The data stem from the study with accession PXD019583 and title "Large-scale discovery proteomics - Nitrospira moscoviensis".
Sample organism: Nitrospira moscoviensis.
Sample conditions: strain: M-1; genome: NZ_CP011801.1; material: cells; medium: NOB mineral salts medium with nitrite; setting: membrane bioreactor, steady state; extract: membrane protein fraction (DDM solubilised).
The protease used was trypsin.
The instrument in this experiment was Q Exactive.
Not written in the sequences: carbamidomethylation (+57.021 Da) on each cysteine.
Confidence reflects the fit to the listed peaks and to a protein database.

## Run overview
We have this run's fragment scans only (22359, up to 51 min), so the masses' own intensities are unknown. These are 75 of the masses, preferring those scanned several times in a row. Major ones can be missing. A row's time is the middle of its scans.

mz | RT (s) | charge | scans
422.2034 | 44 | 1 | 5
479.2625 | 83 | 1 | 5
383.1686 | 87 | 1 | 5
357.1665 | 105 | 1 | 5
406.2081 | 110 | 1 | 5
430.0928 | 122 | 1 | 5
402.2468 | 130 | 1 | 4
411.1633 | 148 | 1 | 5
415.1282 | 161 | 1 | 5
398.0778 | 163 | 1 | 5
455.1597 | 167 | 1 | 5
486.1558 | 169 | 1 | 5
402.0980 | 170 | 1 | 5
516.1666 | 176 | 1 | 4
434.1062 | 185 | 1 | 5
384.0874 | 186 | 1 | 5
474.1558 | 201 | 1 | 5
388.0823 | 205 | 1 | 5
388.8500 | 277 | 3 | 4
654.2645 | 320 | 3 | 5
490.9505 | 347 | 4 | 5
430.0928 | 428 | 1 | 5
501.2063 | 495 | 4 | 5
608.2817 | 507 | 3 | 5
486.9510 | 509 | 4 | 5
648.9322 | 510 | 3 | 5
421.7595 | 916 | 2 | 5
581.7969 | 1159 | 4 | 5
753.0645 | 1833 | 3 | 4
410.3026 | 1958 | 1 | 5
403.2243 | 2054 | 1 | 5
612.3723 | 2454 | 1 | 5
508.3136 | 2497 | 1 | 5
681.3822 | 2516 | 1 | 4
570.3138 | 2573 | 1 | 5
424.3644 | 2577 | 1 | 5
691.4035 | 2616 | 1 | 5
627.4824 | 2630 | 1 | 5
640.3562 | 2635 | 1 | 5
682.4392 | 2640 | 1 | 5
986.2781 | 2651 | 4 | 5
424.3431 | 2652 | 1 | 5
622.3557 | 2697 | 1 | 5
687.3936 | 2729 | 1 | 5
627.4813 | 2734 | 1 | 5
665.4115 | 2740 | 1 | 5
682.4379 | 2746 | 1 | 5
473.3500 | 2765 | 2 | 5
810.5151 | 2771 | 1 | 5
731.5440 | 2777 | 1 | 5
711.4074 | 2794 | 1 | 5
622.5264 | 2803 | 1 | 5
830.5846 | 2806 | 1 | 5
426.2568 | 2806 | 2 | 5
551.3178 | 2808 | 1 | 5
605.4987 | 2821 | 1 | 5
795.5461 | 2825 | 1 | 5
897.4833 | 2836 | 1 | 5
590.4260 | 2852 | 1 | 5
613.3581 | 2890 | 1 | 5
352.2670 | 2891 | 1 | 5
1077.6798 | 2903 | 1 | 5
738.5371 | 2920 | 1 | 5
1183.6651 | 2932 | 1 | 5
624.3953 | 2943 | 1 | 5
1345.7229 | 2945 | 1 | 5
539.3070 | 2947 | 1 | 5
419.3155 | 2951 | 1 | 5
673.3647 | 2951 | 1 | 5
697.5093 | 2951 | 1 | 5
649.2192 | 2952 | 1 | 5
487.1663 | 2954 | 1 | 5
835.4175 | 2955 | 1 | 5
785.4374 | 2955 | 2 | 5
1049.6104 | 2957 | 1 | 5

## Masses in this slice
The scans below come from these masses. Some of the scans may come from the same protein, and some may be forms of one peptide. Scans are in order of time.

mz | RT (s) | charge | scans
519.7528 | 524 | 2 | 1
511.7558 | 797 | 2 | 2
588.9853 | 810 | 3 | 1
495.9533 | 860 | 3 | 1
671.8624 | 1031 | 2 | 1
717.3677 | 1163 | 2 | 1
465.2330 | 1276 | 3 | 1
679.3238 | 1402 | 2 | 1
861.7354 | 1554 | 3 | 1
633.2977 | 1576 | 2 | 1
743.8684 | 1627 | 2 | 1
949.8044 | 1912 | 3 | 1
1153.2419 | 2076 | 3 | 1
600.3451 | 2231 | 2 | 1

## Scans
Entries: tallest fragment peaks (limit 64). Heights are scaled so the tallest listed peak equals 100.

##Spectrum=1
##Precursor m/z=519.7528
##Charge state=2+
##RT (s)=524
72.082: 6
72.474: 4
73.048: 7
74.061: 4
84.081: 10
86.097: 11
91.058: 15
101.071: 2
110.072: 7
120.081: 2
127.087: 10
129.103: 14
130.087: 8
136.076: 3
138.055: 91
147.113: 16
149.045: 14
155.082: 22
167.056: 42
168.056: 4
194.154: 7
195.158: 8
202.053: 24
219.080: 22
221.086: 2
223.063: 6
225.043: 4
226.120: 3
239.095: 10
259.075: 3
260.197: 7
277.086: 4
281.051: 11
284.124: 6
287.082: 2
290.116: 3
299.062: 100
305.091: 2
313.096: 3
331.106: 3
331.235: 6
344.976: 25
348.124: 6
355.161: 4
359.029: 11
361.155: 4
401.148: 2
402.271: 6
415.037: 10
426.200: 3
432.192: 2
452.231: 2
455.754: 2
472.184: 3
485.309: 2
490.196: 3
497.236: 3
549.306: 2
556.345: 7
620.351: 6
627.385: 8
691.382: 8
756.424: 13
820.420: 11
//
Best hit: AM[Oxidation]EAAM[Oxidation]AALK
Certainty: near certain, 99%
Fragment assignments:
84.081 Imm-K-17
86.097 Imm-L/I
129.103 y1-18
130.087 y1-17
147.113 y1
155.082 b2-64
219.080 b2
260.197 y2
284.124 b3-64
331.235 y3
348.124 b3
355.161 b4-64
401.148 b4-18
402.271 y4
426.200 b5-64
472.184 b5-18
485.309 y5-64
490.196 b5
549.306 y5
556.345 y6-64
620.351 y6
627.385 y7-64
691.382 y7
756.424 y8-64
820.420 y8

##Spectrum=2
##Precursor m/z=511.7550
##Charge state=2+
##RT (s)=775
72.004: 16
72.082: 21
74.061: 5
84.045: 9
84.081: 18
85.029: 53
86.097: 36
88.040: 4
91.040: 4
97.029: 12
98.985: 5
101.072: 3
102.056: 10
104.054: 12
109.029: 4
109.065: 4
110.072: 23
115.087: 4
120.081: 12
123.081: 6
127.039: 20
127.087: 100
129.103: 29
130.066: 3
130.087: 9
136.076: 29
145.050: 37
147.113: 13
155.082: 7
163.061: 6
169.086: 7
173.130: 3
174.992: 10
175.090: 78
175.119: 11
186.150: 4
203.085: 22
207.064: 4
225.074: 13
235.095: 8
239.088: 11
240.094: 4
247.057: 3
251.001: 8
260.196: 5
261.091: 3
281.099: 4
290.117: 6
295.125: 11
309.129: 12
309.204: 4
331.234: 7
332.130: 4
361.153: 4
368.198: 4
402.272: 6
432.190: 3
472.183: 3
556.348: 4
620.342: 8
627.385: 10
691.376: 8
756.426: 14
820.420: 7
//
Relative to scan 1, this peptide measures about 16.00 Da lighter. Recurring here: scan 1's y1, y2, y3, y4, y6, y7 and y8. Shifted by that mass: scan 1's b2 to 203.085, b3 to 332.130.
Best hit: AMEAAM[Oxidation]AALK
Certainty: near certain, 99%
Fragment assignments:
84.045 Imm-E-18
84.081 Imm-K-17
86.097 Imm-L/I
102.056 Imm-E
104.054 Imm-M
129.103 y1-18
130.087 y1-17
147.113 y1
175.090 a2
203.085 b2
260.196 y2
290.117 AAM[Oxidation] internal
331.234 y3
332.130 b3
361.153 AAM[Oxidation]A internal
402.272 y4
556.348 y6-64
620.342 y6
627.385 y7-64
691.376 y7
756.426 y8-64
820.420 y8

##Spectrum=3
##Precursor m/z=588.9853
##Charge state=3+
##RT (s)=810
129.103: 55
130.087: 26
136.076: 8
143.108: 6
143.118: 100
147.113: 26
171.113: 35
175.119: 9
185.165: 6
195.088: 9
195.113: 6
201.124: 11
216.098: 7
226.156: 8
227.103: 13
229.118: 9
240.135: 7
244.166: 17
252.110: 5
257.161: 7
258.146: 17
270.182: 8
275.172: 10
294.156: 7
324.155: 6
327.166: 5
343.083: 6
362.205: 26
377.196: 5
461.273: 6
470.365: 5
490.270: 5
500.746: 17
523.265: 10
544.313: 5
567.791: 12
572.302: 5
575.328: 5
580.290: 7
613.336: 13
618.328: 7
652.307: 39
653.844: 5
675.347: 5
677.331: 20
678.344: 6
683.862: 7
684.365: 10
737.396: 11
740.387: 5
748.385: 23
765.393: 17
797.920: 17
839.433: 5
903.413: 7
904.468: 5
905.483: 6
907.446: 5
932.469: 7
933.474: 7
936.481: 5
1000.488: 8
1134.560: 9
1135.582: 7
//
Best hit: GLVENQHRLEQVSQK
Certainty: near certain, 99%
Fragment assignments:
129.103 y1-18
130.087 y1-17
143.118 a2
147.113 y1
171.113 b2
201.124 VE-28 internal
216.098 SQ internal
229.118 VE internal
257.161 y2-18
258.146 y2-17
270.182 b3
275.172 y2
362.205 y3
461.273 y4
572.302 y5-17
618.328 y10-17^2
675.347 y11-17^2
683.862 y11^2
684.365 y11^2 iso1
748.385 y12^2
797.920 y13^2
Likely co-fragmented peptide: HGVTQELPPEPASM[Oxidation]QK, 3+, precursor 588.96. Ions: b2 195.088, b3 294.156, b5 523.265, b6 652.307, y6 677.331, b7 765.393

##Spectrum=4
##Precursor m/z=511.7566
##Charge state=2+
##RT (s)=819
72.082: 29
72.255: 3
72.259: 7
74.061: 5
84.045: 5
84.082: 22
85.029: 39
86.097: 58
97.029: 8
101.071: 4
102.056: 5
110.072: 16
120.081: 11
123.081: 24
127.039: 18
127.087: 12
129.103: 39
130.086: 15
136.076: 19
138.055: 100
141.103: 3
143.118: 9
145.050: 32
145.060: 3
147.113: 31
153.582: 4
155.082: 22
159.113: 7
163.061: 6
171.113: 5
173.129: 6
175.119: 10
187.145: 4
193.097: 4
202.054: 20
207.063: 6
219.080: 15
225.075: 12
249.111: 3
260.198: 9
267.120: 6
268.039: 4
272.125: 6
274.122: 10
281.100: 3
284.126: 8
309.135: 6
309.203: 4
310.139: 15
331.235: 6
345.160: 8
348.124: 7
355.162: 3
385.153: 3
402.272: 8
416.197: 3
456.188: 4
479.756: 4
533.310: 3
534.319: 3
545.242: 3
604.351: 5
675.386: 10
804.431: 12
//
Same precursor as scan 2. A modification may sit on another residue here, which would move the fragments between the two sites. The peaks in common include scan 2's y1, y2, y3 and y4.
Best hit: AM[Oxidation]EAAMAALK
Certainty: near certain, 99%
Fragment assignments:
84.045 Imm-E-18
84.082 Imm-K-17
86.097 Imm-L/I
102.056 Imm-E
129.103 y1-18
130.086 y1-17
147.113 y1
155.082 b2-64
219.080 b2
260.198 y2
272.125 EAA internal
274.122 AAM internal
284.126 b3-64
331.235 y3
345.160 AAMA internal
348.124 b3
355.162 b4-64
402.272 y4
479.756 parent-64^2
533.310 y5
604.351 y6
675.386 y7
804.431 y8

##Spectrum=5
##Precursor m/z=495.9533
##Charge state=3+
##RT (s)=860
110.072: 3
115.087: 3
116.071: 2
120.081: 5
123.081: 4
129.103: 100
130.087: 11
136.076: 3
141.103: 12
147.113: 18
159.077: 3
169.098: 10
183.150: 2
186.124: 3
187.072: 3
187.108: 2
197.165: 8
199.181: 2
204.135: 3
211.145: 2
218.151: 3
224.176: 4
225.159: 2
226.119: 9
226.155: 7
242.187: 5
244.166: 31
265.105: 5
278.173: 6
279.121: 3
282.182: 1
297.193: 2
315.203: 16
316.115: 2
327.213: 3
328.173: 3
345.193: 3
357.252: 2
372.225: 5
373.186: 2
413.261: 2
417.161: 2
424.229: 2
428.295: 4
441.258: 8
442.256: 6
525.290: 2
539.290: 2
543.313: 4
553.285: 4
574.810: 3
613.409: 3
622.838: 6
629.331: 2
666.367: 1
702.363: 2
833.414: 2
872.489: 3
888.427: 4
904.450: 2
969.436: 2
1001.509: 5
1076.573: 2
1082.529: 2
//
Best hit: KLPAGFSNKGEIPK
Certainty: near certain, 99%
Fragment assignments:
120.081 Imm-F
129.103 y1-18
130.087 y1-17
147.113 y1
224.176 b2-18
225.159 b2-17
226.119 PAG internal
226.155 y2-18
242.187 b2
244.166 y2
282.182 LPA internal
357.252 y3
373.186 PAGF internal
543.313 y5
622.838 y12^2
872.489 y8
1076.573 y10

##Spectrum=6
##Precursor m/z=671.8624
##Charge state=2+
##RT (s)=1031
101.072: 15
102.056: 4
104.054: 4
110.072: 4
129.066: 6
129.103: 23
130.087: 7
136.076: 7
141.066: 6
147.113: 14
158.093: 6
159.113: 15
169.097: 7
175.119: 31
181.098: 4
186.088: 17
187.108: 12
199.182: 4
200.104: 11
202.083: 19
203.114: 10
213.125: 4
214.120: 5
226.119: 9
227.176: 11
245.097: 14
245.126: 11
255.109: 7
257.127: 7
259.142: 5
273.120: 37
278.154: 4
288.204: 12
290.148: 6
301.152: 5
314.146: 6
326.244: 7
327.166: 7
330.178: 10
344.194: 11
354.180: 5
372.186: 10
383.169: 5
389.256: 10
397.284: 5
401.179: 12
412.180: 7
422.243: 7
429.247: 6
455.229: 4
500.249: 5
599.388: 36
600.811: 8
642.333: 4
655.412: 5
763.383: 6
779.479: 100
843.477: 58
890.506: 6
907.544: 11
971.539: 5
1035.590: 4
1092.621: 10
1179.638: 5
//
Best hit: VSGGAQPM[Oxidation]PLTLR
Certainty: near certain, 99%
Fragment assignments:
101.072 Imm-Q
104.054 Imm-M
158.093 y1-17
159.113 a2
169.097 b2-18
175.119 y1
186.088 GGA internal
187.108 b2
202.083 SGG internal
226.119 b3-18
257.127 GAQ internal
273.120 SGGA internal
288.204 y2
301.152 b4
314.146 GGAQ internal
344.194 a5
354.180 b5-18
372.186 b5
389.256 y3
422.243 y7^2
500.249 b6
599.388 y5
779.479 y7-64
843.477 y7
907.544 y8-64
971.539 y8
1035.590 y10-64
1092.621 y11-64

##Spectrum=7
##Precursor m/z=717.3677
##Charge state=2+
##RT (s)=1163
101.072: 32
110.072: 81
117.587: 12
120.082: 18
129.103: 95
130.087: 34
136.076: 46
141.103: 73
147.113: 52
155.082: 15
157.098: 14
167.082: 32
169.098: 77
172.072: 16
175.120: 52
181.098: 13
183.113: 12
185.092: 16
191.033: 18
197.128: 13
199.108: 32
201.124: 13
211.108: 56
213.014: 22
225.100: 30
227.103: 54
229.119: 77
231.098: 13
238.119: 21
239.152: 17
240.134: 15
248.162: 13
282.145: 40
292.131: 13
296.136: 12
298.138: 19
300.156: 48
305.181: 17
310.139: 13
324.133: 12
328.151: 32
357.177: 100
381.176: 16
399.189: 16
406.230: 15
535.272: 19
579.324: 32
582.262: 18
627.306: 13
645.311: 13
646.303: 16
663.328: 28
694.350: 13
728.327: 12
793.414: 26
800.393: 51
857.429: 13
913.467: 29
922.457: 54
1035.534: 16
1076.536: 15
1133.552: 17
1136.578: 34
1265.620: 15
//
Best hit: APETIEVDFERK
Certainty: near certain, 99%
Fragment assignments:
120.082 Imm-F
129.103 y1-18
130.087 y1-17
141.103 a2
147.113 y1
169.098 b2
298.138 b3
310.139 PET-18 internal
328.151 PET internal
381.176 b4-18
399.189 b4
579.324 y4
694.350 y5
793.414 y6
922.457 y7
1035.534 y8
1136.578 y9
1265.620 y10

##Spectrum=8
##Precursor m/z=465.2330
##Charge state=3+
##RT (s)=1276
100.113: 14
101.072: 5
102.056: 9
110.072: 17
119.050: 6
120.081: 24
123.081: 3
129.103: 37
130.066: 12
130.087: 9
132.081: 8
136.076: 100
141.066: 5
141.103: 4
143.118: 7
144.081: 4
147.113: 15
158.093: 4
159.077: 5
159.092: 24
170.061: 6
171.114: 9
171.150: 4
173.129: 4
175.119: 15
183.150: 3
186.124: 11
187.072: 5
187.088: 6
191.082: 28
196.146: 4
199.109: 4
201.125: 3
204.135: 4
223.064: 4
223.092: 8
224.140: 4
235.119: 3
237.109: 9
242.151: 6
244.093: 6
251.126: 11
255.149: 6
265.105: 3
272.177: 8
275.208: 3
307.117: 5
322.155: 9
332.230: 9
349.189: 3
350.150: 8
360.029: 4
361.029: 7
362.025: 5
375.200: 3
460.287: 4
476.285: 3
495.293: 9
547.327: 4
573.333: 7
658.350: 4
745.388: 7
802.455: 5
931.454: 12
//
Best hit: YWLGESYYGKK
Certainty: near certain, 99%
Fragment assignments:
102.056 Imm-E
129.103 y1-18
130.087 y1-17
136.076 Imm-Y
147.113 y1
159.092 Imm-W
275.208 y2
322.155 a2
332.230 y3
349.189 YGK internal
350.150 b2
495.293 y4
658.350 y5
745.388 y6
931.454 y8

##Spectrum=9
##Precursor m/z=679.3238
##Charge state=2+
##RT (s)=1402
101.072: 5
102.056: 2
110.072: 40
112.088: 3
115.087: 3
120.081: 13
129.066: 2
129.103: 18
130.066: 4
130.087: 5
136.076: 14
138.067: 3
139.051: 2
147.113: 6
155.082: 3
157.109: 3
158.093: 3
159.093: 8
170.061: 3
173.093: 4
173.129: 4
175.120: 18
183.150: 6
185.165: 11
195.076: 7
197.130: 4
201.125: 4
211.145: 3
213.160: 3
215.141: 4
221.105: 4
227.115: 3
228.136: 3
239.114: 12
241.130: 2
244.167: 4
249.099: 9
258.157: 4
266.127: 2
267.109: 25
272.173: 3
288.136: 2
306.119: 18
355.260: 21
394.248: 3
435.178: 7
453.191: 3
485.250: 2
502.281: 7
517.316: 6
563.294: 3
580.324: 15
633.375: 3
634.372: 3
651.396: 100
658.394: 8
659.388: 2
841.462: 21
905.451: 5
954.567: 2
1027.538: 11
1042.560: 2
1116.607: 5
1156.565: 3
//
Best hit: HEWPIEPFM[Oxidation]R
Certainty: very likely, 90%
Fragment assignments:
102.056 Imm-E
110.072 Imm-H
112.088 Imm-R-17
120.081 Imm-F
157.109 y1-18
158.093 y1-17
159.093 Imm-W
175.120 y1
239.114 a2
249.099 b2-18
258.157 y2-64
267.109 b2
435.178 b3-18
453.191 b3
502.281 y4-64
841.462 y7-64
905.451 y7
1027.538 y8-64

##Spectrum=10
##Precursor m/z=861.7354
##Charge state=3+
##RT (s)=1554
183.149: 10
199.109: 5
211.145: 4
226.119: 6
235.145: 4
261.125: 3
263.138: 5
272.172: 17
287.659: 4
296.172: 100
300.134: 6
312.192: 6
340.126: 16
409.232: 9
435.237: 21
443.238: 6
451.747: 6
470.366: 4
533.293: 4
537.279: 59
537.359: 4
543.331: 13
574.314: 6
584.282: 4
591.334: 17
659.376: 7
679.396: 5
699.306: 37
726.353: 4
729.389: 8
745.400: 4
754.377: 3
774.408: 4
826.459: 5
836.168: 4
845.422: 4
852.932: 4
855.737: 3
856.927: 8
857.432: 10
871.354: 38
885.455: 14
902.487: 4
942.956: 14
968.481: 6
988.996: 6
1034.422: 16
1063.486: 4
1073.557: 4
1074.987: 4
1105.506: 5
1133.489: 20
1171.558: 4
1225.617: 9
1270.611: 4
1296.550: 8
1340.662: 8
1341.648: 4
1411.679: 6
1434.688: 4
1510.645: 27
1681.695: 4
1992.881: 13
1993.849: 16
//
Best hit: no reliable match

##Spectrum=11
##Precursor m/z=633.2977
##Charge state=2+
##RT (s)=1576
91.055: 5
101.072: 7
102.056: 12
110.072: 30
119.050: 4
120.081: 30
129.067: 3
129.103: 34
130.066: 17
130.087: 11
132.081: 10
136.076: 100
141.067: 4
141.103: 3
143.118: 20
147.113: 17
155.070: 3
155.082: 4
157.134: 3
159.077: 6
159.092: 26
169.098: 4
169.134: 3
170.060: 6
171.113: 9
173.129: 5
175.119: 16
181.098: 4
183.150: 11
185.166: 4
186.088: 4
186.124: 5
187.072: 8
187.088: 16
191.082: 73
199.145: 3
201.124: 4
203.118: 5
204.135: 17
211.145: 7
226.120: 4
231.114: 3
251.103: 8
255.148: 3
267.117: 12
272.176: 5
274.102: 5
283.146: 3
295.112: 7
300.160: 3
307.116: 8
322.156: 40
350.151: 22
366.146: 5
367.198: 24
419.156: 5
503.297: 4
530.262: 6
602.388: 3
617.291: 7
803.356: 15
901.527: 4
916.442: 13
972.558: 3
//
Against scan 8, this peptide measures about 128.10 Da lighter. The peaks in common include scan 8's b2 and y1. Shifted by that mass: that scan's y3 to 204.135 (y2 here), y4 to 367.198 (y3 here), y5 to 530.262 (y4 here), y6 to 617.291 (y5 here), y8 to 803.356 (y7 here).
Best hit: YWLGESYYGK
Certainty: near certain, 99%
Fragment assignments:
102.056 Imm-E
129.103 y1-18
130.087 y1-17
136.076 Imm-Y
147.113 y1
159.092 Imm-W
186.124 y2-18
204.135 y2
274.102 GES internal
322.156 a2
350.151 b2
367.198 y3
530.262 y4
617.291 y5
803.356 y7
916.442 y8

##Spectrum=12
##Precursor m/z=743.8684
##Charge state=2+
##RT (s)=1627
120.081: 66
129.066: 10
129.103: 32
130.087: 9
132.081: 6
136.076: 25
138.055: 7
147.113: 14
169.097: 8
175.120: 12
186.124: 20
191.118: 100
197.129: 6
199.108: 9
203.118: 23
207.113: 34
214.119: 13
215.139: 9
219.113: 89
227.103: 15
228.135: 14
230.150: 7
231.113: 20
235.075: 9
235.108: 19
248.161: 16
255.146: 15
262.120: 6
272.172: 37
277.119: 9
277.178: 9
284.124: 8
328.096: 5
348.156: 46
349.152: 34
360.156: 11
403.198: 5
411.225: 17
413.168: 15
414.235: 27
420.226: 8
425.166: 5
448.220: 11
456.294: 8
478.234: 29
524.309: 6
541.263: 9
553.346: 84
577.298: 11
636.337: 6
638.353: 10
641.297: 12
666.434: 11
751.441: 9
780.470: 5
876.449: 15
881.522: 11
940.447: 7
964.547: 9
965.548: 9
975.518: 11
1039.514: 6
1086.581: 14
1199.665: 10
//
Best hit: SFNVVALDYPSM[Oxidation]K
Certainty: near certain, 99%
Fragment assignments:
120.081 Imm-F
129.103 y1-18
130.087 y1-17
136.076 Imm-Y
147.113 y1
207.113 a2
230.150 y2-64
235.108 b2
277.119 y2-17
348.156 YPS internal
349.152 b3
414.235 y4-64
420.226 a4
448.220 b4
478.234 y4
577.298 y5-64
641.297 y5
876.449 y8-64
940.447 y8
975.518 y9-64
1039.514 y9

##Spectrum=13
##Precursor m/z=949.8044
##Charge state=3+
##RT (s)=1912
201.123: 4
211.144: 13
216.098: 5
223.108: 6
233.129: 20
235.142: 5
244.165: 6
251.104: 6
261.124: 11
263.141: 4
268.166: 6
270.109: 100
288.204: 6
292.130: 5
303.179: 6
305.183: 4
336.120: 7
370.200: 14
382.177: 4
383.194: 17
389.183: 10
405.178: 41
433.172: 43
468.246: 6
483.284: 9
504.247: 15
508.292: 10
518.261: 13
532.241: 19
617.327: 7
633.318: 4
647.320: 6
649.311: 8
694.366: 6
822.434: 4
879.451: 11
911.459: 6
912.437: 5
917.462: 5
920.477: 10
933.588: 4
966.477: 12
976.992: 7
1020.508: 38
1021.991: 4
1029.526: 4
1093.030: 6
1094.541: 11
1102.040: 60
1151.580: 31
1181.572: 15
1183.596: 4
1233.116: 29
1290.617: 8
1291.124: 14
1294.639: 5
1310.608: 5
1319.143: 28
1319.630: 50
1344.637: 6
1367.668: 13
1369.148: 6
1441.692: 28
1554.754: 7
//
Best hit: LPGDYVYSNQRLPYSQSGQWGYLR
Certainty: near certain, 99%
Fragment assignments:
211.144 b2
216.098 SQ internal
223.108 YS-28 internal
233.129 PY-28 internal
251.104 YS internal
261.124 PY internal
263.141 YV internal
268.166 b3
270.109 PGD internal
288.204 y2
336.120 GDY internal
383.194 b4
433.172 PGDY internal
508.292 y4
532.241 PGDYV internal
647.320 b11^2
694.366 y5
822.434 y6
879.451 y7
911.459 y15-17^2
966.477 y8
976.992 y16^2
1020.508 y17^2
1093.030 y18-18^2
1094.541 y9
1102.040 y18^2
1151.580 y19^2
1181.572 y10
1233.116 y20^2
1290.617 y21^2
1291.124 y21^2 iso1
1310.608 y22-17^2
1319.143 y22^2
1344.637 y11
1367.668 y23^2
1441.692 y12
1554.754 y13

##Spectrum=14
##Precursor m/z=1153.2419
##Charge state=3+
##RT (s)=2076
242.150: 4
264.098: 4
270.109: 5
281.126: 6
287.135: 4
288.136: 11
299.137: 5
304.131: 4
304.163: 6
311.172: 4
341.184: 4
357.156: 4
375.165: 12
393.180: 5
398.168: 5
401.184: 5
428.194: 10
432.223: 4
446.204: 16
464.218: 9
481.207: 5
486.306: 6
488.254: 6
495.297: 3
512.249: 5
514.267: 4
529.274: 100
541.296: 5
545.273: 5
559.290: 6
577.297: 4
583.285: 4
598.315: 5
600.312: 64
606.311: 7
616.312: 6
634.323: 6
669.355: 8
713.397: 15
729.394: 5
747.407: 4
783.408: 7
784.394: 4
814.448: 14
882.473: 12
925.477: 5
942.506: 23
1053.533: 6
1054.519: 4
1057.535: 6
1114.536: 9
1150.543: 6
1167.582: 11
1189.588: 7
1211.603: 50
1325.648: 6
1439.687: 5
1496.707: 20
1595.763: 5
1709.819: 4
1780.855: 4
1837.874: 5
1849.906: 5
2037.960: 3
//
Best hit: ASFSAIGLAFDPKDSLGANVGNNPGDQTIAPGAER
Certainty: near certain, 99%
Fragment assignments:
242.150 AIG internal
270.109 PGD internal
287.135 y2-17
288.136 b3-18
304.163 y2
341.184 DPK internal
375.165 b4-18
393.180 b4
398.168 PGDQ internal
432.223 y4
446.204 b5-18
464.218 b5
488.254 FDPK internal
512.249 y5-17
529.274 y5
541.296 PKDSL internal
559.290 b6-18
577.297 b6
583.285 y6-17
600.312 y6
606.311 y12^2
616.312 b7-18
634.323 b7
713.397 y7
729.394 b8-18
747.407 b8
814.448 y8
925.477 y9-17
942.506 y9
1057.535 y10
1114.536 y11
1189.588 y24^2
1211.603 y12
1325.648 y13
1439.687 y14
1496.707 y15
1595.763 y16
1709.819 y17
1780.855 y18
1837.874 y19
2037.960 y21

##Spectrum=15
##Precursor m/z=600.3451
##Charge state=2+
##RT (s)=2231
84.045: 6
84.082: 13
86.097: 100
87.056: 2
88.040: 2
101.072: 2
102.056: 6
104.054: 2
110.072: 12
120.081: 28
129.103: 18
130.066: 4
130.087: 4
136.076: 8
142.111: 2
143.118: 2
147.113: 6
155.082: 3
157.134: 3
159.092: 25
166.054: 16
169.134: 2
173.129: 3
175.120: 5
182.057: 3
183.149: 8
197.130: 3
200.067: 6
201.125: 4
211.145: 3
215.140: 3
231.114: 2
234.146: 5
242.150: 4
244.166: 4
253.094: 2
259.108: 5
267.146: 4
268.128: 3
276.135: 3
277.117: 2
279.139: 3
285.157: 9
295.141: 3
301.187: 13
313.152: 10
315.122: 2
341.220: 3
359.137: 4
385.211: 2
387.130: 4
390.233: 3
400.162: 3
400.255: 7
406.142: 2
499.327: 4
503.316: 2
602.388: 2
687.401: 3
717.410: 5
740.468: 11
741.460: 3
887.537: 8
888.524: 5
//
Best hit: [Formyl]-NGLFGAIVVGPK
Certainty: very likely, 85%
Fragment assignments:
84.082 Imm-K-17
86.097 Imm-L/I
87.056 Imm-N
120.081 Imm-F
129.103 y1-18
130.087 y1-17
147.113 y1
155.082 GP internal
182.057 b2-18
200.067 b2
242.150 GAI internal
244.166 y2
276.135 FGA internal
285.157 a3
295.141 b3-18
301.187 y3
313.152 b3
341.220 GAIV internal
400.255 y4
499.327 y5
740.468 y8
887.537 y9

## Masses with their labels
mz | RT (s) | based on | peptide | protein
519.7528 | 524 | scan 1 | AM[Oxidation]EAAM[Oxidation]AALK | Putative Tol-Pal system protein YbgF (Modular protein) (A0A0K2GGL8)
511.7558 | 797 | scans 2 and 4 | AM[Oxidation]EAAMAALK | Putative Tol-Pal system protein YbgF (Modular protein) (A0A0K2GGL8)
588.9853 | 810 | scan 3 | GLVENQHRLEQVSQK | Putative Tol-Pal system protein YbgF (Modular protein) (A0A0K2GGL8)
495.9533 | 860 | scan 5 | KLPAGFSNKGEIPK | Plastocyanin-like domain-containing protein (A0A0K2GHG0)
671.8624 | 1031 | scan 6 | VSGGAQPM[Oxidation]PLTLR | Plastocyanin-like domain-containing protein (A0A0K2GHG0)
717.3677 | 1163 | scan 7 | APETIEVDFERK | Plastocyanin-like domain-containing protein (A0A0K2GHG0)
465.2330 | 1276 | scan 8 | YWLGESYYGKK | Putative Tol-Pal system protein YbgF (Modular protein) (A0A0K2GGL8)
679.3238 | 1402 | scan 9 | HEWPIEPFM[Oxidation]R | Plastocyanin-like domain-containing protein (A0A0K2GHG0)
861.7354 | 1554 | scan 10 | unknown | -
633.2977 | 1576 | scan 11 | YWLGESYYGK | Putative Tol-Pal system protein YbgF (Modular protein) (A0A0K2GGL8)
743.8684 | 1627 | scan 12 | SFNVVALDYPSM[Oxidation]K | Plastocyanin-like domain-containing protein (A0A0K2GHG0)
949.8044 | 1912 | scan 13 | LPGDYVYSNQRLPYSQSGQWGYLR | Plastocyanin-like domain-containing protein (A0A0K2GHG0)
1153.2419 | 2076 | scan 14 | ASFSAIGLAFDPKDSLGANVGNNPGDQTIAPGAER | Plastocyanin-like domain-containing protein (A0A0K2GHG0)
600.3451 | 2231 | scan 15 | [Formyl]-NGLFGAIVVGPK | Plastocyanin-like domain-containing protein (A0A0K2GHG0)

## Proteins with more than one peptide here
- Scans 1, 2, 3, 4, 8 and 11: 4 peptides of Putative Tol-Pal system protein YbgF (Modular protein) (NITMOv2_3694, A0A0K2GGL8). These scans cover residues 156-165, 193-207 and 446-456 of its 529 residues.
- Scans 5, 6, 7, 9, 12, 13, 14 and 15: 8 peptides of Plastocyanin-like domain-containing protein (NITMOv2_3660, A0A0K2GHG0). These scans cover residues 1203-1216, 1229-1241, 1246-1257, 1277-1289, 1309-1343, 1372-1383, 1517-1526 and 1555-1578 of its 1614 residues.